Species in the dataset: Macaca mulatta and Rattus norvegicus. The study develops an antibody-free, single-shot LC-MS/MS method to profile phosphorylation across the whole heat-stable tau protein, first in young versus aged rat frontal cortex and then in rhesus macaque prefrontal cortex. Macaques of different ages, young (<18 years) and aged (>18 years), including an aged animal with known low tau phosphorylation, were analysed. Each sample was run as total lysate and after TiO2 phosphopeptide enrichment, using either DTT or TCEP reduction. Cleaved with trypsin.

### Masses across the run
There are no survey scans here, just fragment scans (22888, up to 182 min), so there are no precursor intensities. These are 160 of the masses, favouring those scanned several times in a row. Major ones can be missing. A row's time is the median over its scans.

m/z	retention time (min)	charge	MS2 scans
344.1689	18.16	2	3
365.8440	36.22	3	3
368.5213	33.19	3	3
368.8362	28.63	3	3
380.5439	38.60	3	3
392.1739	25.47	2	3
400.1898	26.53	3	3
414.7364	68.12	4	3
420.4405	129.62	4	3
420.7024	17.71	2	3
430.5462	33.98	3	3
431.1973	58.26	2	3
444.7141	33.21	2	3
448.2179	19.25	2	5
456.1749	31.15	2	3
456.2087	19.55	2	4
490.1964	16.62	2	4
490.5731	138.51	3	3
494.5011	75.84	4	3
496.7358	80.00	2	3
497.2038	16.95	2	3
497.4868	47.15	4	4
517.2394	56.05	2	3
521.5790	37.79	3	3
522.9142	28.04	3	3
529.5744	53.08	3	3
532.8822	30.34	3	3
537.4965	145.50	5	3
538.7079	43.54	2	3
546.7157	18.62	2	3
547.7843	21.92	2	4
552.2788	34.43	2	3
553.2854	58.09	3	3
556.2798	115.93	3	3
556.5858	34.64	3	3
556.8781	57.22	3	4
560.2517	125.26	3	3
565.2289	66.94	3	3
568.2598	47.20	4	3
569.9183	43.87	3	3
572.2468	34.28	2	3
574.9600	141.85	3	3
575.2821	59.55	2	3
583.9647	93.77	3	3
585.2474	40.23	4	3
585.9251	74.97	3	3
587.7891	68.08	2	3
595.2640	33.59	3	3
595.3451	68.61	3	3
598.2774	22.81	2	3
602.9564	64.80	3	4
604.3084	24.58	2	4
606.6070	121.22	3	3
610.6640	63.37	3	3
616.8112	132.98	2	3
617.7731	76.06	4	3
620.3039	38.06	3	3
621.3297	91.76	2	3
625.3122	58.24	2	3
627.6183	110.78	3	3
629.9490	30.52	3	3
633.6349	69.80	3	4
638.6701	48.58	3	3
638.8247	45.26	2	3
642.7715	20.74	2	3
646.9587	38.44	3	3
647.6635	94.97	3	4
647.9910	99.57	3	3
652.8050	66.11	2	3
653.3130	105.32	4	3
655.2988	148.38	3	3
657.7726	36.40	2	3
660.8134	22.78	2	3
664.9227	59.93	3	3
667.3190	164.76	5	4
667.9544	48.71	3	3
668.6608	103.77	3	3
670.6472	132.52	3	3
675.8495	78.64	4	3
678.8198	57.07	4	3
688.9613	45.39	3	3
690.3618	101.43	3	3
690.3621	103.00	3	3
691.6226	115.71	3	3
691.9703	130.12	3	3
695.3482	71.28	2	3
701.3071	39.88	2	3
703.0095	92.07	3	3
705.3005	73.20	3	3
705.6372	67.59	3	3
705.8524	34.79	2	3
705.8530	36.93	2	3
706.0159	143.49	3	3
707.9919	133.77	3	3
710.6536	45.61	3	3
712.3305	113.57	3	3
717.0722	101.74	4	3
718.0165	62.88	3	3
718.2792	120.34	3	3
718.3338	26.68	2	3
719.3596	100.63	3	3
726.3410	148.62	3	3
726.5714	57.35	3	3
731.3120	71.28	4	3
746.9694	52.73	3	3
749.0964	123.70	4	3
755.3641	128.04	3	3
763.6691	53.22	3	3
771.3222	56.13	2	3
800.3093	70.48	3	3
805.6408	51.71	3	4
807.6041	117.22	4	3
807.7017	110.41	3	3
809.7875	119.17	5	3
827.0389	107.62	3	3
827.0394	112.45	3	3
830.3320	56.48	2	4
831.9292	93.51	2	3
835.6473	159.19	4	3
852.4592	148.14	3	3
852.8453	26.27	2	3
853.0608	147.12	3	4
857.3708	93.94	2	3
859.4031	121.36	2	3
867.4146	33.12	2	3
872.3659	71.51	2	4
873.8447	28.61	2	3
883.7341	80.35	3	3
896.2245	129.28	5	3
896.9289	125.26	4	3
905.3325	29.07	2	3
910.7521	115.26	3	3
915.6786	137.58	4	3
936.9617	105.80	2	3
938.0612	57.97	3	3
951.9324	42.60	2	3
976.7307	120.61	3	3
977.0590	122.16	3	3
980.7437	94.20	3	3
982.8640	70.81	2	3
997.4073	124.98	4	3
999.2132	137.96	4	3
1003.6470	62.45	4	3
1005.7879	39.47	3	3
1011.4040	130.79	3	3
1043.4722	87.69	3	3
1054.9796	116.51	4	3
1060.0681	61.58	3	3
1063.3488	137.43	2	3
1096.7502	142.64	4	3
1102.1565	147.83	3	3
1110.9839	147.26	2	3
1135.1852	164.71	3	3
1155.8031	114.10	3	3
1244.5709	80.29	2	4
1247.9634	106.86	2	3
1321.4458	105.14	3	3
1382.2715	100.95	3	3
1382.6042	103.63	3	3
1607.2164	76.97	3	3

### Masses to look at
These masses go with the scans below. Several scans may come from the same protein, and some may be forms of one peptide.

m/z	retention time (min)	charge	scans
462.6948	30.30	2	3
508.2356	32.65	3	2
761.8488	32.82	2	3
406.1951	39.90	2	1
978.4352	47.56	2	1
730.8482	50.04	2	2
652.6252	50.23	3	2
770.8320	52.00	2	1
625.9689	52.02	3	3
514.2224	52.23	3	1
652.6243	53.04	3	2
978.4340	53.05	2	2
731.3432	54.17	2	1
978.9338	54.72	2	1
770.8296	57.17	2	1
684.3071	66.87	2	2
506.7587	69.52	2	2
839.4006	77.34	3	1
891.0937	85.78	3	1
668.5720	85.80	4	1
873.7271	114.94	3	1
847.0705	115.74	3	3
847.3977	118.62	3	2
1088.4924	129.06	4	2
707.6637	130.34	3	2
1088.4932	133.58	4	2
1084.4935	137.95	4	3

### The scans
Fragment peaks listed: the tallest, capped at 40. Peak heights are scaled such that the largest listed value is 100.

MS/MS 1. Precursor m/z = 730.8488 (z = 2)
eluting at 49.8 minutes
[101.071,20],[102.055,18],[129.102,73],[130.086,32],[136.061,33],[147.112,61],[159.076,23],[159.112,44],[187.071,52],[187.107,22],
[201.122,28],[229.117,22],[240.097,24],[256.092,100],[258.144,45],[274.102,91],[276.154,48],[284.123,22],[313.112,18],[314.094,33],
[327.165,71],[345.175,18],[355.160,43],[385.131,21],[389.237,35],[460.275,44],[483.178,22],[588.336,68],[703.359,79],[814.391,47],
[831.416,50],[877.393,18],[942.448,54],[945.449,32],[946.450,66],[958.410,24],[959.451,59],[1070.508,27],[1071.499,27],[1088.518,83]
Identified fragments:
- 147.112: y1+ +K
- 276.154: y2+ +E
- 389.237: y3+ +L
- 460.275: y4+ +A
- 588.336: y6+ +GA
- 703.359: y7+ +D
- 831.416: y8+ +Q
- 1088.518: y10+ +EQ
- 187.071: b2+ +AD
- 274.102: b3+ +S
- 129.102: y1-H2O+
- 130.086: y1-NH3+
- 258.144: y2-H2O+
- 814.391: y8-NH3+
- 942.448: y9-NH3+
- 1070.508: y10-H2O+
- 1071.499: y10-NH3+
- 256.092: b3-H2O+
- 355.160: b4-H2O+
- 159.076: a2+
- 159.112: SV-CO internal
- 187.107: SV internal
- 201.122: VE-CO internal
- 229.117: VE internal
- 101.071: imm Q
- 102.055: imm E
Putative peptide: ADSVEQQDGAALEK - 99%

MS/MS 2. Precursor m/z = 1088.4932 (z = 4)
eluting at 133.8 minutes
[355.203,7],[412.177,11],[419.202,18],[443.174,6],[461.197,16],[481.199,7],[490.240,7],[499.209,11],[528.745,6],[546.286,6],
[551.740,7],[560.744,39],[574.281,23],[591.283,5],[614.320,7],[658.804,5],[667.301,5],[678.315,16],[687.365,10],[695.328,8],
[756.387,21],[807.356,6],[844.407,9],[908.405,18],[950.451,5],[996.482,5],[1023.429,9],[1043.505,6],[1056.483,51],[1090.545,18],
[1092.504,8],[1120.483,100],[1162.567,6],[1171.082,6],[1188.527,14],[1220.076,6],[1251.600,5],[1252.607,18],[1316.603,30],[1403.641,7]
Identified fragments:
- 419.202: y3+ +PM[Oxidation]R
- 490.240: y4+ +A
- 591.283: y5+ +T
- 678.315: y6+ +S
- 807.356: y7+ +E
- 908.405: y8+ +T
- 1023.429: y9+ +D
- 1120.483: y10+ +P
- 560.744: y10++
- 1316.603: y12+ +PV
- 658.804: y12++
- 1403.641: y13+ +S
- 461.197: b4+
- 574.281: b5+ +I
- 687.365: b6+ +I
- 355.203: y3-CH4SO+
- 614.320: y6-CH4SO+
- 844.407: y8-CH4SO+
- 1056.483: y10-CH4SO+
- 528.745: y10-CH4SO++
- 551.740: y10-H2O++
- 1252.607: y12-CH4SO+
- 756.387: b7-H3PO4+
- 1188.527: b11-H3PO4+
- 1092.504: b20-H3PO4++
- 546.286: a5+
- 412.177: PGQE internal
- 443.174: PDTE internal
- 499.209: PGQES internal
Putative peptide: SPFEIIS[Phospho]PPAS[Phospho]PPEMTGQRVPSAPGQESPVPDTESTAPM[Oxidation]R - 65%; alternatively SPFEIIS[Phospho]PPASPPEMTGQRVPS[Phospho]APGQESPVPDTESTAPM[Oxidation]R - 5%; alternatively SPFEIIS[Phospho]PPASPPEMTGQRVPSAPGQES[Phospho]PVPDTESTAPM[Oxidation]R - 5%; alternatively SPFEIIS[Phospho]PPASPPEMT[Phospho]GQRVPSAPGQESPVPDTESTAPM[Oxidation]R - 5%
The fragments leave the site open.

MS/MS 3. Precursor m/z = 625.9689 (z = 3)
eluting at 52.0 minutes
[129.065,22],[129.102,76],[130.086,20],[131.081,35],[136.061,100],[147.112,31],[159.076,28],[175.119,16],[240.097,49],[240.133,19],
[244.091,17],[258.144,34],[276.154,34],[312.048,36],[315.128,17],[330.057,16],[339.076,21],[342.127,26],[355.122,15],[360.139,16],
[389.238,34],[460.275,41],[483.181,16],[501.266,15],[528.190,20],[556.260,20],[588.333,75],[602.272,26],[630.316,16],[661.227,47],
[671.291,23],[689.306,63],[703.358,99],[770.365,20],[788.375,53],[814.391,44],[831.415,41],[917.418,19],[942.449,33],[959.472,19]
Against scan 1, the neutral mass is about 415.20 Da heavier. Shared peaks include that scan's y1+, y2+, y3+, y4+, y6+, y7+ and y8+. Shifted by that mass: scan 1's b2+ to 602.272 (b6+ here), b3+ to 689.306 (b7+ here).
Identified fragments:
- 147.112: y1+ +K
- 276.154: y2+ +E
- 389.238: y3+ +L
- 460.275: y4+ +A
- 588.333: y6+ +GA
- 703.358: y7+ +D
- 831.415: y8+ +Q
- 959.472: y9+ +Q
- 159.076: b2+ +SA
- 602.272: b6+
- 689.306: b7+ +S
- 788.375: b8+ +V
- 917.418: b9+ +E
- 129.102: y1-H2O+
- 130.086: y1-NH3+
- 258.144: y2-H2O+
- 814.391: y8-NH3+
- 942.449: y9-NH3+
- 671.291: b7-H2O+
- 770.365: b8-H2O+
- 131.081: a2+
- 129.065: GA internal
- 244.091: QD internal
- 315.128: DGAA internal
Putative peptide: SAEKADSVEQQDGAALEK - 99%

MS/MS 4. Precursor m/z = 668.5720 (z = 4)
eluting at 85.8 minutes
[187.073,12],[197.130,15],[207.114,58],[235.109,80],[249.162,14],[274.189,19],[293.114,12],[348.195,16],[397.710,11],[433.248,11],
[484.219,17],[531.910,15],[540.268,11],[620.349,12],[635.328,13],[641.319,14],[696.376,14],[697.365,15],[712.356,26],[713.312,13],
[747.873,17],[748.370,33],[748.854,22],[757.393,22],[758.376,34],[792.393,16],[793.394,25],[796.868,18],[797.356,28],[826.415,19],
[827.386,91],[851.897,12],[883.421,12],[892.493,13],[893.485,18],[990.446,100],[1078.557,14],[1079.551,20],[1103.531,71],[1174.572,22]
Identified fragments:
- 274.189: y2+ +VR
- 757.393: y6+
- 796.868: y13++
- 187.073: b2+ +GE
- 1078.557: b11+
- 826.415: y7-H3PO4+
- 747.873: y13-H3PO4++
- 748.370: y13-H3PO4++ M+1
- 1079.551: b11+ M+1
Putative peptide: GEPVGGQKEPVPAWEGKS[Phospho]PEQEVR with an M+1 precursor - 35%; alternatively GEPVGGQ[Deamidated]KEPVPAWEGKS[Phospho]PEQEVR - 25%
A deamidated peptide is hard to tell from a heavier isotope of the unmodified one.

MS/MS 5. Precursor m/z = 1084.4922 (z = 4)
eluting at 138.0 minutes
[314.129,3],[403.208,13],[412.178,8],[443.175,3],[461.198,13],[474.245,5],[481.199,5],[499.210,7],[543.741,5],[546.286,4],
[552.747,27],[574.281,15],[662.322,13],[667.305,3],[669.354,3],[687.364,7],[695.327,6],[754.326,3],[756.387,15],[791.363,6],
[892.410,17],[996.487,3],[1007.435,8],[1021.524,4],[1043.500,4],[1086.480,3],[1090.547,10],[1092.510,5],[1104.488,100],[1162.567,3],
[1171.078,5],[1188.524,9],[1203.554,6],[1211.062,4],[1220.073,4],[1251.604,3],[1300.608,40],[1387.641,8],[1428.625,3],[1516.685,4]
Identified fragments:
- 403.208: y3+ +PMR
- 474.245: y4+ +A
- 662.322: y6+ +ST
- 791.363: y7+ +E
- 892.410: y8+ +T
- 1007.435: y9+ +D
- 1104.488: y10+ +P
- 552.747: y10++
- 1203.554: y11+ +V
- 1300.608: y12+ +P
- 1387.641: y13+ +S
- 1516.685: y14+ +E
- 461.198: b4+
- 574.281: b5+ +I
- 687.364: b6+ +I
- 1086.480: y10-H2O+
- 543.741: y10-H2O++
- 669.354: b6-H2O+
- 756.387: b7-H3PO4+
- 1021.524: b10-H3PO4+
- 1188.524: b11-H3PO4+
- 1092.510: b20-H3PO4++
- 546.286: a5+
- 314.129: ESP internal
- 412.178: PGQE internal
- 443.175: PDTE internal
- 499.210: PGQES internal
Putative peptide: SPFEIIS[Phospho]PPAS[Phospho]PPEMTGQRVPSAPGQESPVPDTESTAPMR - 75%; alternatively SPFEIIS[Phospho]PPASPPEMTGQRVPS[Phospho]APGQESPVPDTESTAPMR - 5%
The fragments leave the site open.

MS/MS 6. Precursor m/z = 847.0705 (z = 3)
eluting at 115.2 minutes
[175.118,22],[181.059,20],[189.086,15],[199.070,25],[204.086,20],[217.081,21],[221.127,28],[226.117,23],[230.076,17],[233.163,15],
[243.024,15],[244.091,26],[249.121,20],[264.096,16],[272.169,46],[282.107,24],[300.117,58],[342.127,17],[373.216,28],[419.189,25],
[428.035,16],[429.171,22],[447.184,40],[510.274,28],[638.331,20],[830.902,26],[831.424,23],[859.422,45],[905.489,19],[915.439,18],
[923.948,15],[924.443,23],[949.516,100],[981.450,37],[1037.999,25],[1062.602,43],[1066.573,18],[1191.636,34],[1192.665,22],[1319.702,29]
Identified fragments:
- 175.118: y1+ +R
- 272.169: y2+ +P
- 373.216: y3+ +T
- 510.274: y4+ +H
- 638.331: y5+ +Q
- 949.516: y8+ +TPL
- 1062.602: y9+ +I
- 1191.636: y10+ +E
- 1319.702: y11+ +Q
- 830.902: y14++ +PDE
- 859.422: y15++ +G
- 923.948: y16++ +E
- 981.450: y17++ +D
- 1037.999: y18++ +L
- 217.081: b2+ +ES
- 915.439: y16-NH3++
- 199.070: b2-H2O+
- 300.117: b3-H2O+
- 447.184: b4-H2O+
- 189.086: a2+
- 221.127: TF-CO internal
- 249.121: TF internal
- 342.127: PDE internal
- 924.443: y16++ M+1
Putative peptide: ESTFLDEGPDEQEITPLQHTPR - 99%

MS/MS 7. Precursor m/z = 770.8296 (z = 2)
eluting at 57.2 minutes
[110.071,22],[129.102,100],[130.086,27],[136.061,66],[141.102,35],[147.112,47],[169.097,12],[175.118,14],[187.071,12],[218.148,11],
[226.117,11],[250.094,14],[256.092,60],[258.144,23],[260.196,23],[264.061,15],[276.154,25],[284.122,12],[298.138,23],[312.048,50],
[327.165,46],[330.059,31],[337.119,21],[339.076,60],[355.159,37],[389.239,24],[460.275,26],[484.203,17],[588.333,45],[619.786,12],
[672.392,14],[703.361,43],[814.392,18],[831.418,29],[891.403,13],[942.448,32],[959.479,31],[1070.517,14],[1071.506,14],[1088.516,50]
Compared with scan 1, the neutral mass is about 79.96 Da heavier. The peaks in common include scan 1's y1+, y2+, y3+, y4+, y6+, y7+, y8+ and y10+.
Identified fragments:
- 147.112: y1+ +K
- 276.154: y2+ +E
- 389.239: y3+ +L
- 460.275: y4+ +A
- 588.333: y6+ +GA
- 703.361: y7+ +D
- 831.418: y8+ +Q
- 959.479: y9+ +Q
- 1088.516: y10+ +E
- 187.071: b2+ +AD
- 129.102: y1-H2O+
- 130.086: y1-NH3+
- 258.144: y2-H2O+
- 814.392: y8-NH3+
- 942.448: y9-NH3+
- 1070.517: y10-H2O+
- 256.092: b3-H3PO4+
- 355.159: b4-H3PO4+
- 484.203: b5-H3PO4+
Putative peptide: ADS[Phospho]VEQQDGAALEK - 99%

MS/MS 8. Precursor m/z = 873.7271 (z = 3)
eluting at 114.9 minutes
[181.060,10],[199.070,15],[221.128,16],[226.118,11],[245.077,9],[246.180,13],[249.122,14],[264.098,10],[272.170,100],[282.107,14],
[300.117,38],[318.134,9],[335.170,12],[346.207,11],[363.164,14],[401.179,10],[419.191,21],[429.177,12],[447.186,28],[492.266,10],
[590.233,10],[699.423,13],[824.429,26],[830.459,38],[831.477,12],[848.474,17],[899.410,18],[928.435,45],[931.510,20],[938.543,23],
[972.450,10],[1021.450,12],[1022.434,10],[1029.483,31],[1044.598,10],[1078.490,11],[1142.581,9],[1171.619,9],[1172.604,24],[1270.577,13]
Compared with scan 6, this peptide measures about 79.97 Da heavier. Shared peaks include scan 6's y2+. Shifted by that mass, divided by the ion's charge: that scan's y4+ to 590.233, y8+ to 1029.483, y9+ to 1142.581, y15++ to 899.410, y17++ to 1021.450.
Identified fragments:
- 272.170: y2+ +PR
- 590.233: y4+ +HT[Phospho]
- 928.435: y7+ +PLQ
- 1029.483: y8+ +T
- 1142.581: y9+ +I
- 899.410: y15++
- 1021.450: y17++ +DE
- 318.134: b3+ +EST
- 492.266: y4-H3PO4+
- 830.459: y7-H3PO4+
- 931.510: y8-H3PO4+
- 1044.598: y9-H3PO4+
- 972.450: y17-H3PO4++
- 199.070: b2-H2O+
- 300.117: b3-H2O+
- 447.186: b4-H2O+
- 221.128: TF-CO internal
- 245.077: DE internal
- 249.122: TF internal
Putative peptide: ESTFLDEGPDEQEITPLQHT[Phospho]PR - 90%

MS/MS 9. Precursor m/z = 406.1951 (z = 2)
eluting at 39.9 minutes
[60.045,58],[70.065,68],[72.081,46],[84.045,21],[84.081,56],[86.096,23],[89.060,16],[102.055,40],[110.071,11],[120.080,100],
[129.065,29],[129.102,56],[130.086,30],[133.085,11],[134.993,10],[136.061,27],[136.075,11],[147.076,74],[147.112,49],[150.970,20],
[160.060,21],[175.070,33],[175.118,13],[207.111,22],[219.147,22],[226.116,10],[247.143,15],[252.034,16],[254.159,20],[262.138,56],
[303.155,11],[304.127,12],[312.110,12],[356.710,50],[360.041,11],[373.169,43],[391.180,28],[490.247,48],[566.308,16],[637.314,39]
Identified fragments:
- 147.112: y1+ +K
- 262.138: y2+ +D
- 391.180: y3+ +E
- 490.247: y4+ +V
- 637.314: y5+ +F
- 175.070: b2+ +SS
- 129.102: y1-H2O+
- 130.086: y1-NH3+
- 373.169: y3-H2O+
- 304.127: b3-H2O+
- 60.045: a1+
- 147.076: a2+
- 219.147: FV-CO internal
- 247.143: FV internal
- 72.081: imm V
- 84.045: imm E-H2O
- 84.081: imm K-NH3
- 102.055: imm E
- 120.080: imm F
Putative peptide: SSFVEDK - 99%

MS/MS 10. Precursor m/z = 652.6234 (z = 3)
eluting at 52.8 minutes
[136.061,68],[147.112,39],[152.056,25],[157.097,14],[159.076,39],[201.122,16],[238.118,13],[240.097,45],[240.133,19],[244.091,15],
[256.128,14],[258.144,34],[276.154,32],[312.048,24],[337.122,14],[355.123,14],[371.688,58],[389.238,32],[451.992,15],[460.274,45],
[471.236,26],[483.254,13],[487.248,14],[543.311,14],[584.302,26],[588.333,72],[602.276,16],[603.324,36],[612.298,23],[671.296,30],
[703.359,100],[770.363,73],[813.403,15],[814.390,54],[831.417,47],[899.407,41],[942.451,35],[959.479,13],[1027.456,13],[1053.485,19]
Compared with scan 3, this peptide measures about 79.96 Da heavier. Recurring here: scan 3's y1+, y2+, y3+, y4+, y6+, y7+, y8+ and y9+.
Identified fragments:
- 147.112: y1+ +K
- 276.154: y2+ +E
- 389.238: y3+ +L
- 460.274: y4+ +A
- 588.333: y6+ +GA
- 703.359: y7+ +D
- 831.417: y8+ +Q
- 959.479: y9+ +Q
- 159.076: b2+ +SA
- 487.248: b5+ +EKA
- 602.276: b6+ +D
- 258.144: y2-H2O+
- 813.403: y8-H2O+
- 814.390: y8-NH3+
- 942.451: y9-NH3+
- 471.236: y9-H2O++
- 671.296: b7-H3PO4+
- 770.363: b8-H3PO4+
- 1027.456: b10-H3PO4+
- 244.091: QD internal
Putative peptide: SAEKADS[Phospho]VEQQDGAALEK - 99%

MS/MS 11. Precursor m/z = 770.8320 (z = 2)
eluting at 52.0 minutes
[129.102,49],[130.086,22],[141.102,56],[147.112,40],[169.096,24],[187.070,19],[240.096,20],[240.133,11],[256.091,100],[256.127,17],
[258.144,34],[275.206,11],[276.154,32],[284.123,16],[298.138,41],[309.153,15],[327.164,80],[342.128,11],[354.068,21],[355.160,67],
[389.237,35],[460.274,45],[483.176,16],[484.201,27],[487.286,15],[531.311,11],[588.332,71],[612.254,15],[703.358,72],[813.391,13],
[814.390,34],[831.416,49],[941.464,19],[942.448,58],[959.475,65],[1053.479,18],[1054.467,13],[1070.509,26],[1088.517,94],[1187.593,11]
The same precursor as scan 7, but 5 min earlier. The peaks in common include that scan's y2+, y3+, y4+, y6+, y7+, y8+, y9+ and y10+.
Identified fragments:
- 147.112: y1+ +K
- 276.154: y2+ +E
- 389.237: y3+ +L
- 460.274: y4+ +A
- 531.311: y5+ +A
- 588.332: y6+ +G
- 703.358: y7+ +D
- 831.416: y8+ +Q
- 959.475: y9+ +Q
- 1088.517: y10+ +E
- 1187.593: y11+ +V
- 187.070: b2+ +AD
- 354.068: b3+ +S[Phospho]
- 129.102: y1-H2O+
- 130.086: y1-NH3+
- 258.144: y2-H2O+
- 814.390: y8-NH3+
- 941.464: y9-H2O+
- 942.448: y9-NH3+
- 1070.509: y10-H2O+
- 256.091: b3-H3PO4+
- 355.160: b4-H3PO4+
- 484.201: b5-H3PO4+
- 612.254: b6-H3PO4+
Putative peptide: ADS[Phospho]VEQQDGAALEK - 99%

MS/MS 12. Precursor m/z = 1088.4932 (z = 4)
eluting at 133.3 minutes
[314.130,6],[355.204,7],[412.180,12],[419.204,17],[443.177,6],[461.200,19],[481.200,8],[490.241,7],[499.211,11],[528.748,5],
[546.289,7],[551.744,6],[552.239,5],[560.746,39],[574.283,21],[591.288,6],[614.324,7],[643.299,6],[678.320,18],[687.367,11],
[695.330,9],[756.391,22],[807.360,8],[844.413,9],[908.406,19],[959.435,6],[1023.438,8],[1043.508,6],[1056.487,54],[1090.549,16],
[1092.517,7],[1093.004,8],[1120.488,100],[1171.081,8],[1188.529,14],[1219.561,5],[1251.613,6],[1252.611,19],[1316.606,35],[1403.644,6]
Identified fragments:
- 419.204: y3+ +PM[Oxidation]R
- 490.241: y4+ +A
- 591.288: y5+ +T
- 678.320: y6+ +S
- 807.360: y7+ +E
- 908.406: y8+ +T
- 1023.438: y9+ +D
- 1120.488: y10+ +P
- 560.746: y10++
- 1219.561: y11+ +V
- 1316.606: y12+ +P
- 1403.644: y13+ +S
- 461.200: b4+
- 574.283: b5+ +I
- 687.367: b6+ +I
- 355.204: y3-CH4SO+
- 614.324: y6-CH4SO+
- 844.413: y8-CH4SO+
- 959.435: y9-CH4SO+
- 1056.487: y10-CH4SO+
- 528.748: y10-CH4SO++
- 551.744: y10-H2O++
- 552.239: y10-NH3++
- 1252.611: y12-CH4SO+
- 756.391: b7-H3PO4+
- 1188.529: b11-H3PO4+
- 546.289: a5+
- 314.130: ESP internal
- 412.180: PGQE internal
- 443.177: PDTE internal
- 499.211: PGQES internal
Putative peptide: SPFEIIS[Phospho]PPAS[Phospho]PPEMTGQRVPSAPGQESPVPDTESTAPM[Oxidation]R - 65%; alternatively SPFEIIS[Phospho]PPASPPEMTGQRVPS[Phospho]APGQESPVPDTESTAPM[Oxidation]R - 10%; alternatively SPFEIIS[Phospho]PPASPPEMTGQRVPSAPGQES[Phospho]PVPDTESTAPM[Oxidation]R - 5%
The fragments leave the site open.

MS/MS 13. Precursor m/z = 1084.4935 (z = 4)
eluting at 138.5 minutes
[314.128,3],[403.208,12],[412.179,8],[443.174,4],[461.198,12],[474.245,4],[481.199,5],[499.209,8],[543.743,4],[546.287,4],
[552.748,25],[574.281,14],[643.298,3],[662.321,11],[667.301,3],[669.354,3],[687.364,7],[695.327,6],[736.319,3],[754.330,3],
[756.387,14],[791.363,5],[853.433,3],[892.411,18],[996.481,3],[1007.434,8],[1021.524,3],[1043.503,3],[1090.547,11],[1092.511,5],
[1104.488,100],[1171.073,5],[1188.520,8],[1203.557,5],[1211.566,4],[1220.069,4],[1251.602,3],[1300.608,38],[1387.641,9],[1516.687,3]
Identified fragments:
- 403.208: y3+ +PMR
- 474.245: y4+ +A
- 662.321: y6+ +ST
- 791.363: y7+ +E
- 892.411: y8+ +T
- 1007.434: y9+ +D
- 1104.488: y10+ +P
- 552.748: y10++
- 1203.557: y11+ +V
- 1300.608: y12+ +P
- 1387.641: y13+ +S
- 1516.687: y14+ +E
- 461.198: b4+
- 574.281: b5+ +I
- 687.364: b6+ +I
- 543.743: y10-H2O++
- 669.354: b6-H2O+
- 756.387: b7-H3PO4+
- 853.433: b8-H3PO4+
- 1021.524: b10-H3PO4+
- 1188.520: b11-H3PO4+
- 1092.511: b20-H3PO4++
- 1220.069: b23-H3PO4++
- 546.287: a5+
- 412.179: PGQE internal
- 443.174: PDTE internal
- 499.209: PGQES internal
Putative peptide: SPFEIIS[Phospho]PPAS[Phospho]PPEMTGQRVPSAPGQESPVPDTESTAPMR - 85%; alternatively SPFEIIS[Phospho]PPASPPEMTGQRVPS[Phospho]APGQESPVPDTESTAPMR - 5%
The fragments leave the site open.

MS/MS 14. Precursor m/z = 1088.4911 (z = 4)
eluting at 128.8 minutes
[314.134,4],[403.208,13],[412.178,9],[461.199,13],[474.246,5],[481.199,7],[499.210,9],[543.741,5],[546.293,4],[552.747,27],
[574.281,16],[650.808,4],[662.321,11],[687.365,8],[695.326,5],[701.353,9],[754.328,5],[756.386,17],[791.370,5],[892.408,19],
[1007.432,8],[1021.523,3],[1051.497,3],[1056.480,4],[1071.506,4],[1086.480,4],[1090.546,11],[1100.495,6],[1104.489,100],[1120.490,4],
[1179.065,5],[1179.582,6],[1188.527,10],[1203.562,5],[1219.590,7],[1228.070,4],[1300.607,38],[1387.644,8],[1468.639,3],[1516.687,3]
Compared with scan 13, the neutral mass is about 15.99 Da heavier. Recurring here: scan 13's y8+, y9+, y10+, y10++, y11+, y12+, y13+ and y14+.
Identified fragments:
- 403.208: y3+ +PMR
- 474.246: y4+ +A
- 662.321: y6+ +ST
- 791.370: y7+ +E
- 892.408: y8+ +T
- 1007.432: y9+ +D
- 1104.489: y10+ +P
- 552.747: y10++
- 1203.562: y11+ +V
- 1300.607: y12+ +P
- 650.808: y12++
- 1387.644: y13+ +S
- 1516.687: y14+ +E
- 461.199: b4+
- 574.281: b5+ +I
- 687.365: b6+ +I
- 1086.480: y10-H2O+
- 543.741: y10-H2O++
- 756.386: b7-H3PO4+
- 1021.523: b10-H3PO4+
- 1188.527: b11-H3PO4+
- 1100.495: b20-H3PO4++
- 1228.070: b23-H3PO4++
- 314.134: ESP internal
- 412.178: PGQE internal
- 499.210: PGQES internal
Putative peptide: SPFEIIS[Phospho]PPAS[Phospho]PPEM[Oxidation]TGQRVPSAPGQESPVPDTESTAPMR - 75%; alternatively SPFEIIS[Phospho]PPASPPEM[Oxidation]TGQRVPS[Phospho]APGQESPVPDTESTAPMR - 5%; alternatively SPFEIIS[Phospho]PPASPPEM[Oxidation]T[Phospho]GQRVPSAPGQESPVPDTESTAPMR - 5%
The fragments leave the site open.

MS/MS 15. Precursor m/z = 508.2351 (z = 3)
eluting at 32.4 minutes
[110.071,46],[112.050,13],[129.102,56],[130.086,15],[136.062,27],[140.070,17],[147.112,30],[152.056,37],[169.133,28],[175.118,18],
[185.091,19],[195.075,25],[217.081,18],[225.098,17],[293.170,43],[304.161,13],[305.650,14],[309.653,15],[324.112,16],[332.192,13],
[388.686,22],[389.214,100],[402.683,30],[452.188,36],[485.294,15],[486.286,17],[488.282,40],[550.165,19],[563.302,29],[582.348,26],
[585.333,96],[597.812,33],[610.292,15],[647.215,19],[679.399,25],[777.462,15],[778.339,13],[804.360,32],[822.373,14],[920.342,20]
Identified fragments:
- 147.112: y1+ +K
- 332.192: y3+ +GQ
- 389.214: y4+ +G
- 488.282: y5+ +V
- 585.333: y6+ +P
- 293.170: y6++
- 563.302: y11++
- 129.102: y1-H2O+
- 130.086: y1-NH3+
- 597.812: y12-H3PO4++
- 920.342: b8-H2O+
Putative peptide: ETS[Phospho]PTRGEPVGGQK - 98%

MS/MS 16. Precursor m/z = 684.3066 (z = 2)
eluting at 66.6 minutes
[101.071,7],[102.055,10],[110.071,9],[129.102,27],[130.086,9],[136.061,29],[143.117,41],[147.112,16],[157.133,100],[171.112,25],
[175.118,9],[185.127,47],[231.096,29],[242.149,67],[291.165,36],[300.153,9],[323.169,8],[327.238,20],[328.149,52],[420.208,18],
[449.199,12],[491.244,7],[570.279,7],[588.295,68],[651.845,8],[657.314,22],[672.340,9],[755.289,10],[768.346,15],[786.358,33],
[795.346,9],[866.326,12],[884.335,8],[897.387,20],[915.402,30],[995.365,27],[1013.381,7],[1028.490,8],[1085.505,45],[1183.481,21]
Identified fragments:
- 147.112: y1+ +K
- 291.165: y3+ +GS
- 420.208: y4+ +E
- 491.244: y5+ +A
- 588.295: y6+ +P
- 755.289: y7+ +S[Phospho]
- 884.335: y8+ +E
- 1013.381: y9+ +E
- 1183.481: y11+ +GL
- 185.127: b2+ +AL
- 242.149: b3+ +G
- 129.102: y1-H2O+
- 130.086: y1-NH3+
- 570.279: y6-H2O+
- 657.314: y7-H3PO4+
- 786.358: y8-H3PO4+
- 866.326: y8-H2O+
- 915.402: y9-H3PO4+
- 995.365: y9-H2O+
- 1028.490: y10-H3PO4+
- 1085.505: y11-H3PO4+
- 157.133: a2+
- 143.117: LG-CO internal
- 171.112: LG internal
- 300.153: GLE internal
- 102.055: imm E
Putative peptide: ALGLEES[Phospho]PAEGSK - 99%

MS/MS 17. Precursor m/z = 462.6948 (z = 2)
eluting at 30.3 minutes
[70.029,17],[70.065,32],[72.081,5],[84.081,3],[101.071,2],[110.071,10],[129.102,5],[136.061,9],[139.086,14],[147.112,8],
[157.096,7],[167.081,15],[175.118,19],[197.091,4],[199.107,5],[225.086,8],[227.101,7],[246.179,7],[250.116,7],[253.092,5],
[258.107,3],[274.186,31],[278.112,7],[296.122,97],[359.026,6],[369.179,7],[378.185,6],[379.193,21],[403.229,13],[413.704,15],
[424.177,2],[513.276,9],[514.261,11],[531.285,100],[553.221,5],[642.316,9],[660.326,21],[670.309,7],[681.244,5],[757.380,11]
Identified fragments:
- 175.118: y1+ +R
- 274.186: y2+ +V
- 403.229: y3+ +E
- 531.285: y4+ +Q
- 660.326: y5+ +E
- 757.380: y6+ +P
- 379.193: y6++
- 513.276: y4-H2O+
- 514.261: y4-NH3+
- 642.316: y5-H2O+
- 167.081: b2-H3PO4+
- 296.122: b3-H3PO4+
- 424.177: b4-H3PO4+
- 553.221: b5-H3PO4+
- 413.704: precursor-H3PO4++
- 199.107: PE-CO internal
- 227.101: PE internal
- 258.107: EQ internal
- 70.065: imm P
- 72.081: imm V
- 101.071: imm Q
Putative peptide: S[Phospho]PEQEVR - 99%

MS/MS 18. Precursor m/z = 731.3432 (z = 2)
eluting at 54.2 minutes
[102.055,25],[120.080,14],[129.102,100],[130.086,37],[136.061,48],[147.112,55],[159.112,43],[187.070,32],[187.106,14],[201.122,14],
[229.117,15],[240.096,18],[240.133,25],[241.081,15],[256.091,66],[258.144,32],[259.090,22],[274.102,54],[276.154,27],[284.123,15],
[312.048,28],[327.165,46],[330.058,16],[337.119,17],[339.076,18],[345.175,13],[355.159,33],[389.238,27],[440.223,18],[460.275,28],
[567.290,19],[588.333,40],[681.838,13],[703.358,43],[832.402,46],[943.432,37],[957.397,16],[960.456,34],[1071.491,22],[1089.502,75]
Against scan 1, this peptide measures about 0.99 Da heavier. The peaks in common include that scan's b2+, b3+, y1+, y2+, y3+, y4+, y6+ and y7+. Shifted by that mass: that scan's y8+ to 832.402, y10+ to 1089.502.
Identified fragments:
- 147.112: y1+ +K
- 276.154: y2+ +E
- 389.238: y3+ +L
- 460.275: y4+ +A
- 588.333: y6+ +GA
- 703.358: y7+ +D
- 832.402: y8+ +Q[Deamidated]
- 960.456: y9+ +Q
- 1089.502: y10+ +E
- 187.070: b2+ +AD
- 274.102: b3+ +S
- 129.102: y1-H2O+
- 130.086: y1-NH3+
- 258.144: y2-H2O+
- 943.432: y9-NH3+
- 1071.491: y10-H2O+
- 256.091: b3-H2O+
- 355.159: b4-H2O+
- 159.112: SV-CO internal
- 187.106: SV internal
- 201.122: VE-CO internal
- 229.117: VE internal
- 102.055: imm E
Putative peptide: ADSVEQQ[Deamidated]DGAALEK - 99%

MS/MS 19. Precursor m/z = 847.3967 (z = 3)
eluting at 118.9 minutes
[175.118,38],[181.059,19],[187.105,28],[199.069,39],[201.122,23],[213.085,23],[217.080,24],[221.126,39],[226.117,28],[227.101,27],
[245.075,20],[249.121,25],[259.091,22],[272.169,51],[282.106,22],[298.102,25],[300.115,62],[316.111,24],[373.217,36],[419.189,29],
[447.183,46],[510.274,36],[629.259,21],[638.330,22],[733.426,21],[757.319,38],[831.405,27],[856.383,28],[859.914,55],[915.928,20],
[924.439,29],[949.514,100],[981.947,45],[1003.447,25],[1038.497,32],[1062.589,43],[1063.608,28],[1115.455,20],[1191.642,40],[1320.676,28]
Relative to scan 6, the neutral mass is about 0.98 Da heavier. Shared peaks include that scan's y1+, y2+, y3+, y4+, y5+, y8+, y9+ and y10+. Shifted by that mass, divided by the ion's charge: scan 6's y11+ to 1320.676, y14++ to 831.405, y15++ to 859.914, y16++ to 924.439, y17++ to 981.947.
Identified fragments:
- 175.118: y1+ +R
- 272.169: y2+ +P
- 373.217: y3+ +T
- 510.274: y4+ +H
- 638.330: y5+ +Q
- 949.514: y8+ +TPL
- 1062.589: y9+ +I
- 1191.642: y10+ +E
- 1320.676: y11+ +Q[Deamidated]
- 831.405: y14++ +PDE
- 859.914: y15++ +G
- 924.439: y16++ +E
- 981.947: y17++ +D
- 1038.497: y18++ +L
- 217.080: b2+ +ES
- 915.928: y16-NH3++
- 199.069: b2-H2O+
- 300.115: b3-H2O+
- 447.183: b4-H2O+
- 213.085: PD internal
- 221.126: TF-CO internal
- 245.075: DE internal
- 249.121: TF internal
- 259.091: EQ[Deamidated] internal
Putative peptide: ESTFLDEGPDEQ[Deamidated]EITPLQHTPR - 98%

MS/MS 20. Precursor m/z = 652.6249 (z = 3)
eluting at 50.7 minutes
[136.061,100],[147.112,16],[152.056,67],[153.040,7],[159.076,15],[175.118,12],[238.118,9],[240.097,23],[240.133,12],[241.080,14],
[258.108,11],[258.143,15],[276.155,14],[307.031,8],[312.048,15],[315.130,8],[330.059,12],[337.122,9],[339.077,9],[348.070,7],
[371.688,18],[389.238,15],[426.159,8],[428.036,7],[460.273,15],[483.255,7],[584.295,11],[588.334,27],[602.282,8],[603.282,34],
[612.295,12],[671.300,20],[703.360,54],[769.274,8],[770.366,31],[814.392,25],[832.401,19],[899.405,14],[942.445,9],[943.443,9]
The same precursor as scan 10, but 2 min earlier. Shared peaks include that scan's b2+, b6+, y1+, y2+, y3+, y4+, y6+ and y7+.
Identified fragments:
- 147.112: y1+ +K
- 276.155: y2+ +E
- 389.238: y3+ +L
- 460.273: y4+ +A
- 588.334: y6+ +GA
- 703.360: y7+ +D
- 159.076: b2+ +SA
- 602.282: b6+
- 769.274: b7+ +S[Phospho]
- 258.143: y2-H2O+
- 814.392: y8-NH3+
- 942.445: y9-NH3+
- 671.300: b7-H3PO4+
- 770.366: b8-H3PO4+
- 426.159: b8-NH3++
- 315.130: DGAA internal
- 943.443: y9-NH3+ M+1
Putative peptide: SAEKADS[Phospho]VEQQDGAALEK - 95%

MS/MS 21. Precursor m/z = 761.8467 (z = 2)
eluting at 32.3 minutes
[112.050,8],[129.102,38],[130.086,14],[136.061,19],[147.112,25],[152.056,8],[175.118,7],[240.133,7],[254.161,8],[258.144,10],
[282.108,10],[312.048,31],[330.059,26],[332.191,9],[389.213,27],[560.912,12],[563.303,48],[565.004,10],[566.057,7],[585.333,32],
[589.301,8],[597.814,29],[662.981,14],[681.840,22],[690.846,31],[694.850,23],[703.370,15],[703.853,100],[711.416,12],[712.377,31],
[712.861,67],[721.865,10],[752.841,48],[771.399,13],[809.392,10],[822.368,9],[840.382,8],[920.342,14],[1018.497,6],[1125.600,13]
Same neutral mass as scan 15, in a different charge state and at about the same time. Recurring here: scan 15's y1+, y3+, y4+, y6+ and y11++.
Identified fragments:
- 147.112: y1+ +K
- 332.191: y3+ +GQ
- 389.213: y4+ +G
- 585.333: y6+ +PV
- 771.399: y8+ +GE
- 1125.600: y11+ +PTR
- 563.303: y11++
- 129.102: y1-H2O+
- 130.086: y1-NH3+
- 258.144: y2-NH3+
- 597.814: y12-H3PO4++
- 840.382: b8-H3PO4+
- 920.342: b8-H2O+
- 712.861: precursor-H3PO4++
- 752.841: precursor-H2O++
Putative peptide: ETS[Phospho]PTRGEPVGGQK - 98%

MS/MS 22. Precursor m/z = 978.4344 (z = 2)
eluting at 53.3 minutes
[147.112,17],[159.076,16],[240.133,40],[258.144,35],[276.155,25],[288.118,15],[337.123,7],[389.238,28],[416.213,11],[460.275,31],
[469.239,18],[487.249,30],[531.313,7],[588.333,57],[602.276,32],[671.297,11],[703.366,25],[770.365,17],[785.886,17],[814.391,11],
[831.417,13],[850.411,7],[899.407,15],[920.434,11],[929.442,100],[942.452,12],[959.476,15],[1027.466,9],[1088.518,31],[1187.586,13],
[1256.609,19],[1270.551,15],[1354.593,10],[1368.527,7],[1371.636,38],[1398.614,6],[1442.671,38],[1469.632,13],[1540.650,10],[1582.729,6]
The same neutral mass as scan 20, at another charge, but 3 min later. The peaks in common include scan 20's b2+, b6+, y1+, y2+, y3+, y4+, y6+ and y7+.
Identified fragments:
- 147.112: y1+ +K
- 276.155: y2+ +E
- 389.238: y3+ +L
- 460.275: y4+ +A
- 531.313: y5+ +A
- 588.333: y6+ +G
- 703.366: y7+ +D
- 831.417: y8+ +Q
- 959.476: y9+ +Q
- 1088.518: y10+ +E
- 1187.586: y11+ +V
- 1354.593: y12+ +S[Phospho]
- 1540.650: y14+ +AD
- 159.076: b2+ +SA
- 288.118: b3+ +E
- 416.213: b4+ +K
- 487.249: b5+ +A
- 602.276: b6+ +D
- 1368.527: b12+
- 258.144: y2-H2O+
- 814.391: y8-NH3+
- 942.452: y9-NH3+
- 1256.609: y12-H3PO4+
- 1371.636: y13-H3PO4+
- 1442.671: y14-H3PO4+
- 785.886: y15-H3PO4++
- 850.411: y16-H3PO4++
- 469.239: b5-H2O+
- 671.297: b7-H3PO4+
- 770.365: b8-H3PO4+
- 1027.466: b10-H3PO4+
- 1270.551: b12-H3PO4+
- 1398.614: b14-H3PO4+
- 1582.729: b16-H3PO4+
- 929.442: precursor-H3PO4++
Putative peptide: SAEKADS[Phospho]VEQQDGAALEK - 99%

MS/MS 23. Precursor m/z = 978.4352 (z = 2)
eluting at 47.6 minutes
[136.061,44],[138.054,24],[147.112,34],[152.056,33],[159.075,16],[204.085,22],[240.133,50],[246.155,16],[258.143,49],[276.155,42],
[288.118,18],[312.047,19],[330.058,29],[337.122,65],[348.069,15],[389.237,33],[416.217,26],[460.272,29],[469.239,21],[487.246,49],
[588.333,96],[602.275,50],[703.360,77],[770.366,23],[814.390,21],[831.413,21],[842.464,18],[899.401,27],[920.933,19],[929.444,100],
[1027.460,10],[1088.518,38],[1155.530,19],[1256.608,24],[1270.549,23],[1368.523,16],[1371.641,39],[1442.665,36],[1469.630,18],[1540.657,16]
Same precursor as scan 22, but 6 min earlier. The peaks in common include that scan's y2+, y3+, y4+, y6+, y7+, y8+, y10+ and y14+.
Identified fragments:
- 147.112: y1+ +K
- 276.155: y2+ +E
- 389.237: y3+ +L
- 460.272: y4+ +A
- 588.333: y6+ +GA
- 703.360: y7+ +D
- 831.413: y8+ +Q
- 1088.518: y10+ +EQ
- 1540.657: y14+
- 899.401: y16++ +EK
- 159.075: b2+ +SA
- 288.118: b3+ +E
- 416.217: b4+ +K
- 487.246: b5+ +A
- 602.275: b6+ +D
- 1368.523: b12+
- 258.143: y2-H2O+
- 814.390: y8-NH3+
- 1256.608: y12-H3PO4+
- 1371.641: y13-H3PO4+
- 1442.665: y14-H3PO4+
- 469.239: b5-H2O+
- 770.366: b8-H3PO4+
- 1027.460: b10-H3PO4+
- 1155.530: b11-H3PO4+
- 1270.549: b12-H3PO4+
- 929.444: precursor-H3PO4++
Putative peptide: SAEKADS[Phospho]VEQQDGAALEK - 99%

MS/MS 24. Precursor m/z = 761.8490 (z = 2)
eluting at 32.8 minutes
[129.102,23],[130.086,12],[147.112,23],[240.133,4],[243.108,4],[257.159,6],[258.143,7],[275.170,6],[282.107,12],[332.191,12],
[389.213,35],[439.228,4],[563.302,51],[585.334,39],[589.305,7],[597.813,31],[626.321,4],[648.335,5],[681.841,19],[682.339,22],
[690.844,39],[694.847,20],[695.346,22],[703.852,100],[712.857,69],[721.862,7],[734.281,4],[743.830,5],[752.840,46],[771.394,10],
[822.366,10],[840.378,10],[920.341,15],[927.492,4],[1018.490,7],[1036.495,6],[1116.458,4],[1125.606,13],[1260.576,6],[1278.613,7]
Same neutral mass as scan 15, in a different charge state and at about the same time. The peaks in common include that scan's y1+, y3+, y4+, y6+ and y11++.
Identified fragments:
- 147.112: y1+ +K
- 275.170: y2+ +Q
- 332.191: y3+ +G
- 389.213: y4+ +G
- 585.334: y6+ +PV
- 771.394: y8+ +GE
- 927.492: y9+ +R
- 1125.606: y11+ +PT
- 563.302: y11++
- 129.102: y1-H2O+
- 130.086: y1-NH3+
- 257.159: y2-H2O+
- 258.143: y2-NH3+
- 597.813: y12-H3PO4++
- 648.335: y13-H3PO4++
- 734.281: b6-H2O+
- 840.378: b8-H3PO4+
- 920.341: b8-H2O+
- 1036.495: b10-H3PO4+
- 1116.458: b10-H2O+
- 1278.613: b13-H3PO4+
- 712.857: precursor-H3PO4++
- 752.840: precursor-H2O++
- 243.108: GGQ internal
- 439.228: PVGGQ internal
Putative peptide: ETS[Phospho]PTRGEPVGGQK - 98%

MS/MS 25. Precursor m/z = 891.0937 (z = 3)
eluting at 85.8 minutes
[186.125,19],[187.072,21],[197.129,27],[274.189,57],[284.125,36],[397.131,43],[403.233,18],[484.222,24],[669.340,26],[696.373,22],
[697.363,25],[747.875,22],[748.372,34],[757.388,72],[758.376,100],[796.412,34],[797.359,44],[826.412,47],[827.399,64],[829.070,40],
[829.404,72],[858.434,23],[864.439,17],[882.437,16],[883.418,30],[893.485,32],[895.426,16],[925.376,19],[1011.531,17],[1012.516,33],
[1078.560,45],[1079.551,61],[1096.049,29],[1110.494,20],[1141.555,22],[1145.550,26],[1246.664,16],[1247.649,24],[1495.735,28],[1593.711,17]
Identified fragments:
- 274.189: y2+ +VR
- 403.233: y3+ +E
- 758.376: y6+ +PEQ[Deamidated]
- 925.376: y7+ +S[Phospho]
- 1110.494: y9+ +GK
- 1593.711: y13+
- 797.359: y13++
- 895.426: y15++ +PV
- 829.070: y22+++
- 187.072: b2+ +GE
- 284.125: b3+ +P
- 882.437: b9+
- 1078.560: b11+ +PV
- 1246.664: b13+ +PA
- 827.399: y7-H3PO4+
- 1012.516: y9-H3PO4+
- 1141.555: y10-H3PO4+
- 1495.735: y13-H3PO4+
- 748.372: y13-H3PO4++
- 1096.049: y20-H3PO4++
- 864.439: b9-H2O+
- 858.434: precursor-H3PO4+++
- 186.125: GK internal
- 197.129: PV internal
- 484.222: PAWE internal
- 669.340: PAWEGK internal
- 829.404: y22+++ M+1
Putative peptide: GEPVGGQKEPVPAWEGKS[Phospho]PEQ[Deamidated]EVR - 90%

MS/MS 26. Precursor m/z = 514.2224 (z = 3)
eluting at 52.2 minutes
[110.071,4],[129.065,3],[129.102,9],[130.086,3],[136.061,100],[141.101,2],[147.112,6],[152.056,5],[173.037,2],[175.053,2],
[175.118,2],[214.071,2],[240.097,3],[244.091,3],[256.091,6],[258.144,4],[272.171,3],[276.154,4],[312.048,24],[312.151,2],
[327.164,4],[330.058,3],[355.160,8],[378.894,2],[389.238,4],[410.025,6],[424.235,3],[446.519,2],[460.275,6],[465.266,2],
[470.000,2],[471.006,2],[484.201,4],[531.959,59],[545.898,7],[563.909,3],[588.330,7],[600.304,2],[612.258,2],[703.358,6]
Same neutral mass as scan 7, in a different charge state, but 5 min earlier. Shared peaks include scan 7's y1+, y2+, y3+, y4+, y6+ and y7+.
Identified fragments:
- 147.112: y1+ +K
- 276.154: y2+ +E
- 389.238: y3+ +L
- 460.275: y4+ +A
- 588.330: y6+ +GA
- 703.358: y7+ +D
- 129.102: y1-H2O+
- 130.086: y1-NH3+
- 258.144: y2-H2O+
- 256.091: b3-H3PO4+
- 355.160: b4-H3PO4+
- 484.201: b5-H3PO4+
- 612.258: b6-H3PO4+
Putative peptide: ADS[Phospho]VEQQDGAALEK - 99%

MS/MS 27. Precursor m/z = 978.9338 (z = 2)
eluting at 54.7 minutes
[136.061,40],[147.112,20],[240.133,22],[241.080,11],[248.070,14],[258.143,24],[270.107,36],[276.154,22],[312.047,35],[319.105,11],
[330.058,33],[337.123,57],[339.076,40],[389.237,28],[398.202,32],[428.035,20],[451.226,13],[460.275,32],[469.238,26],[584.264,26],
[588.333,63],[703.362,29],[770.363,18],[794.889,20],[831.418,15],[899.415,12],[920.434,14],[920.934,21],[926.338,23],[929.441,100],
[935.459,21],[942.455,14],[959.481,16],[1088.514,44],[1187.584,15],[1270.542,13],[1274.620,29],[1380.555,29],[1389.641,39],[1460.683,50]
Identified fragments:
- 147.112: y1+ +K
- 276.154: y2+ +E
- 389.237: y3+ +L
- 460.275: y4+ +A
- 588.333: y6+ +GA
- 703.362: y7+ +D
- 831.418: y8+ +Q
- 959.481: y9+ +Q
- 1088.514: y10+ +E
- 1187.584: y11+ +V
- 1274.620: y12+ +S
- 1389.641: y13+ +D
- 1460.683: y14+ +A
- 794.889: y15++ +K
- 258.143: y2-H2O+
- 942.455: y9-NH3+
- 270.107: b3-H3PO4+
- 398.202: b4-H3PO4+
- 469.238: b5-H3PO4+
- 584.264: b6-H3PO4+
- 770.363: b8-H3PO4+
- 899.415: b9-H3PO4+
- 1270.542: b12-H3PO4+
- 929.441: precursor-H3PO4++
Putative peptide: S[Phospho]AEKADSVEQQDGAALEK with an M+1 precursor - 99%

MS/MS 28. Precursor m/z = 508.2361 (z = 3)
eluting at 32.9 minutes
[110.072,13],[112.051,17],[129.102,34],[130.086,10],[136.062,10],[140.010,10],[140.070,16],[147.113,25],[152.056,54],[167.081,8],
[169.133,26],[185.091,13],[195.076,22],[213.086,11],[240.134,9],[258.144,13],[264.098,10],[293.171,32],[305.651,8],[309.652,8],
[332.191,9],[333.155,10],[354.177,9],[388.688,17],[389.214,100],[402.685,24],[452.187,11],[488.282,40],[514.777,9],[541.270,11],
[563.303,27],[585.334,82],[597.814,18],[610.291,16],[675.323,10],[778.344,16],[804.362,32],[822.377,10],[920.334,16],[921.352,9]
The same precursor as scan 15. The peaks in common include that scan's y1+, y3+, y4+, y5+, y6+, y6++ and y11++.
Identified fragments:
- 147.113: y1+ +K
- 332.191: y3+ +GQ
- 389.214: y4+ +G
- 488.282: y5+ +V
- 585.334: y6+ +P
- 293.171: y6++
- 514.777: y10++
- 563.303: y11++ +P
- 129.102: y1-H2O+
- 130.086: y1-NH3+
- 258.144: y2-NH3+
- 597.814: y12-H3PO4++
- 213.086: b2-H2O+
- 541.270: PTRGE internal
Putative peptide: ETS[Phospho]PTRGEPVGGQK - 95%

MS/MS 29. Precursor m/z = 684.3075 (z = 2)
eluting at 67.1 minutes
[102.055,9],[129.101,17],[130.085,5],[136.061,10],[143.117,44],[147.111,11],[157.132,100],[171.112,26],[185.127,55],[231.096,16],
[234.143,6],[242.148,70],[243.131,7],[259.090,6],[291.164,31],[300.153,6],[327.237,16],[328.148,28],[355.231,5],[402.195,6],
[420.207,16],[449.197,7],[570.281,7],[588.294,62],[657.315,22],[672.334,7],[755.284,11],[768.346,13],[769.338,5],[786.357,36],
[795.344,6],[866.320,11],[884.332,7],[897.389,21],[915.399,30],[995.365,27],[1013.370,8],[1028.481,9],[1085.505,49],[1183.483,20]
The same precursor as scan 16. Shared peaks include that scan's y1+, y3+, y4+, y6+, y7+, y8+, y9+ and y11+.
Identified fragments:
- 147.111: y1+ +K
- 234.143: y2+ +S
- 291.164: y3+ +G
- 420.207: y4+ +E
- 588.294: y6+ +PA
- 755.284: y7+ +S[Phospho]
- 884.332: y8+ +E
- 1013.370: y9+ +E
- 1183.483: y11+ +GL
- 185.127: b2+ +AL
- 242.148: b3+ +G
- 355.231: b4+ +L
- 129.101: y1-H2O+
- 130.085: y1-NH3+
- 402.195: y4-H2O+
- 570.281: y6-H2O+
- 657.315: y7-H3PO4+
- 786.357: y8-H3PO4+
- 866.320: y8-H2O+
- 915.399: y9-H3PO4+
- 995.365: y9-H2O+
- 1028.481: y10-H3PO4+
- 1085.505: y11-H3PO4+
- 157.132: a2+
- 327.237: a4+
- 143.117: LG-CO internal
- 171.112: LG internal
- 231.096: EE-CO internal
- 243.131: LE internal
- 259.090: EE internal
- 300.153: GLE internal
- 102.055: imm E
Putative peptide: ALGLEES[Phospho]PAEGSK - 99%

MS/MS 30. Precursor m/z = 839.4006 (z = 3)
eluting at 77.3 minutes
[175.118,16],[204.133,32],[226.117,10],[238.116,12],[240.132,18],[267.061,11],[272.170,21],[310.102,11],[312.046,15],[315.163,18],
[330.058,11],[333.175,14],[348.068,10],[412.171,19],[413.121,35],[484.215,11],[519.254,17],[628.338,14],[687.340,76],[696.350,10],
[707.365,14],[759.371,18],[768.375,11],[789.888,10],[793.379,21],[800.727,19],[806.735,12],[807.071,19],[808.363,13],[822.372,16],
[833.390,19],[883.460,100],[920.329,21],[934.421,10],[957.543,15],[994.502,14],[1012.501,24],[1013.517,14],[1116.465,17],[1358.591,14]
Identified fragments:
- 204.133: y2+ +GK
- 333.175: y3+ +E
- 519.254: y4+ +W
- 687.340: y6+ +PA
- 883.460: y8+ +PV
- 1012.501: y9+ +E
- 315.163: y3-H2O+
- 1116.465: b10-H2O+
- 768.375: b15-H3PO4++
- 806.735: precursor-H3PO4+++
- 833.390: precursor-H2O+++
- 484.215: PAWE internal
- 807.071: precursor-H3PO4+++ M+1
Putative peptide: ETS[Phospho]PTRGEPVGGQKEPVPAWEGK - 65%; alternatively ET[Phospho]SPTRGEPVGGQKEPVPAWEGK - 10%; alternatively ETSPT[Phospho]RGEPVGGQKEPVPAWEGK - 10%
The fragments leave the site open.

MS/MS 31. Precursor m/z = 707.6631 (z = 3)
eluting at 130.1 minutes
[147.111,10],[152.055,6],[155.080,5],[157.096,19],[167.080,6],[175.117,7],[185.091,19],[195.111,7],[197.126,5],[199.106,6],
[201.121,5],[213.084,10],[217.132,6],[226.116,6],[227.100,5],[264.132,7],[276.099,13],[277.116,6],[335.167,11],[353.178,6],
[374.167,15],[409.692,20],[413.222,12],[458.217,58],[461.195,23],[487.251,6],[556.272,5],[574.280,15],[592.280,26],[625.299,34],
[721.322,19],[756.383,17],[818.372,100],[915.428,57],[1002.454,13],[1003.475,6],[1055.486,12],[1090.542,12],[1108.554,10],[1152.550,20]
Identified fragments:
- 175.117: y1+ +R
- 592.280: y5+
- 721.322: y6+ +E
- 818.372: y7+ +P
- 409.692: y7++
- 915.428: y8+ +P
- 458.217: y8++
- 1002.454: y9+ +S
- 185.091: b2+ +SP
- 461.195: b4+ +FE
- 574.280: b5+ +I
- 1055.486: y10-H2O+
- 625.299: y12-H2O++
- 167.080: b2-H2O+
- 556.272: b5-H2O+
- 756.383: b7-H3PO4+
- 1108.554: b11-H3PO4+
- 157.096: a2+
- 195.111: PP internal
- 199.106: PE-CO internal
- 227.100: PE internal
- 277.116: FE internal
- 353.178: PPAS internal
- 374.167: PFE internal
- 487.251: PFEI internal
Putative peptide: SPFEIIS[Phospho]PPASPPEMTGQR - 60%; alternatively SPFEIISPPAS[Phospho]PPEMTGQR - 40%
The fragments leave the site open.

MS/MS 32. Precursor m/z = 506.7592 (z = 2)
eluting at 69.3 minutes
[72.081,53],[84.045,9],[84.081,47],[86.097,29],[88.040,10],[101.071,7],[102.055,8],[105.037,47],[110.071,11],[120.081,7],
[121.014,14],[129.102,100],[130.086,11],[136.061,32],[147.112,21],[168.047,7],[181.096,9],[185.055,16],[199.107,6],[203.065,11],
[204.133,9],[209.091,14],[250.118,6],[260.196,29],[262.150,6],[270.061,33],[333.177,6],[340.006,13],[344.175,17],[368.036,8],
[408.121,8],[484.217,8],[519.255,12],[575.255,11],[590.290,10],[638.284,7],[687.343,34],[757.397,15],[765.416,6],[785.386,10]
Identified fragments:
- 147.112: y1+ +K
- 204.133: y2+ +G
- 333.177: y3+ +E
- 519.255: y4+ +W
- 590.290: y5+ +A
- 687.343: y6+ +P
- 344.175: y6++
- 129.102: y1-H2O+
- 130.086: y1-NH3+
- 209.091: b2-H2O+
- 102.055: a1+
- 199.107: a2+
- 484.217: PAWE internal
- 72.081: imm V
- 84.045: imm E-H2O
- 84.081: imm K-NH3
Putative peptide: EPVPAWEGK - 99%

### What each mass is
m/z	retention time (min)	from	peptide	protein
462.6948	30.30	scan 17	S[Phospho]PEQEVR	Map1a
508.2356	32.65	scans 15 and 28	ETS[Phospho]PTRGEPVGGQK	Map1a
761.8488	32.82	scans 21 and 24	ETS[Phospho]PTRGEPVGGQK	Map1a
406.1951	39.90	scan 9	SSFVEDK	Map1a
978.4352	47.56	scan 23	SAEKADS[Phospho]VEQQDGAALEK	Map1a
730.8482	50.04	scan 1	ADSVEQQDGAALEK	Map1a
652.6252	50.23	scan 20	SAEKADS[Phospho]VEQQDGAALEK	Map1a
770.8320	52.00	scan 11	ADS[Phospho]VEQQDGAALEK	Map1a
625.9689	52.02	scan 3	SAEKADSVEQQDGAALEK	Map1a
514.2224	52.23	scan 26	ADS[Phospho]VEQQDGAALEK	Map1a
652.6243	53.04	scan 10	SAEKADS[Phospho]VEQQDGAALEK	Map1a
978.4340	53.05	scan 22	SAEKADS[Phospho]VEQQDGAALEK	Map1a
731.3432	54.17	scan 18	ADSVEQQ[Deamidated]DGAALEK	Map1a
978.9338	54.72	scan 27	S[Phospho]AEKADSVEQQDGAALEK with an M+1 precursor	Map1a
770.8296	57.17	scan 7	ADS[Phospho]VEQQDGAALEK	Map1a
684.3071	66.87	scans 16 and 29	ALGLEES[Phospho]PAEGSK	Map1a
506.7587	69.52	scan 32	EPVPAWEGK	Map1a
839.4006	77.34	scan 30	ETS[Phospho]PTRGEPVGGQKEPVPAWEGK (site uncertain)	Map1a
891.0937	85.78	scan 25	GEPVGGQKEPVPAWEGKS[Phospho]PEQ[Deamidated]EVR	Map1a
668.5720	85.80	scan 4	GEPVGGQKEPVPAWEGKS[Phospho]PEQEVR with an M+1 precursor (only a guess)	Map1a, if the peptide is right
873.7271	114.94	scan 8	ESTFLDEGPDEQEITPLQHT[Phospho]PR	Map1a
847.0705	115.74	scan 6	ESTFLDEGPDEQEITPLQHTPR	Map1a
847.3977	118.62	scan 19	ESTFLDEGPDEQ[Deamidated]EITPLQHTPR	Map1a
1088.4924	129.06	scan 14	SPFEIIS[Phospho]PPAS[Phospho]PPEM[Oxidation]TGQRVPSAPGQESPVPDTESTAPMR (site uncertain)	Map1a
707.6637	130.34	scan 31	SPFEIIS[Phospho]PPASPPEMTGQR (site uncertain)	Map1a
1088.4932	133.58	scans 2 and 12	SPFEIIS[Phospho]PPAS[Phospho]PPEMTGQRVPSAPGQESPVPDTESTAPM[Oxidation]R (site uncertain)	Map1a
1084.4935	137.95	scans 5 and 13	SPFEIIS[Phospho]PPAS[Phospho]PPEMTGQRVPSAPGQESPVPDTESTAPMR (site uncertain)	Map1a

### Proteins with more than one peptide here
- Scans 1, 2, 3, 6, 7, 8, 9, 10, 11, 13, 14, 15, 16, 17, 18, 19, 20, 21, 22, 23, 24, 25, 26, 27, 28, 29, 30, 31 and 32: 12 peptides of Microtubule-associated protein 1A (Map1a, P34926, Rattus norvegicus). These scans cover residues 1549-1555, 1568-1585, 1588-1600, 1620-1649, 1693-1714 and 1757-1796 of its 2774 residues. Scans 4, 5 and 12 may belong here too.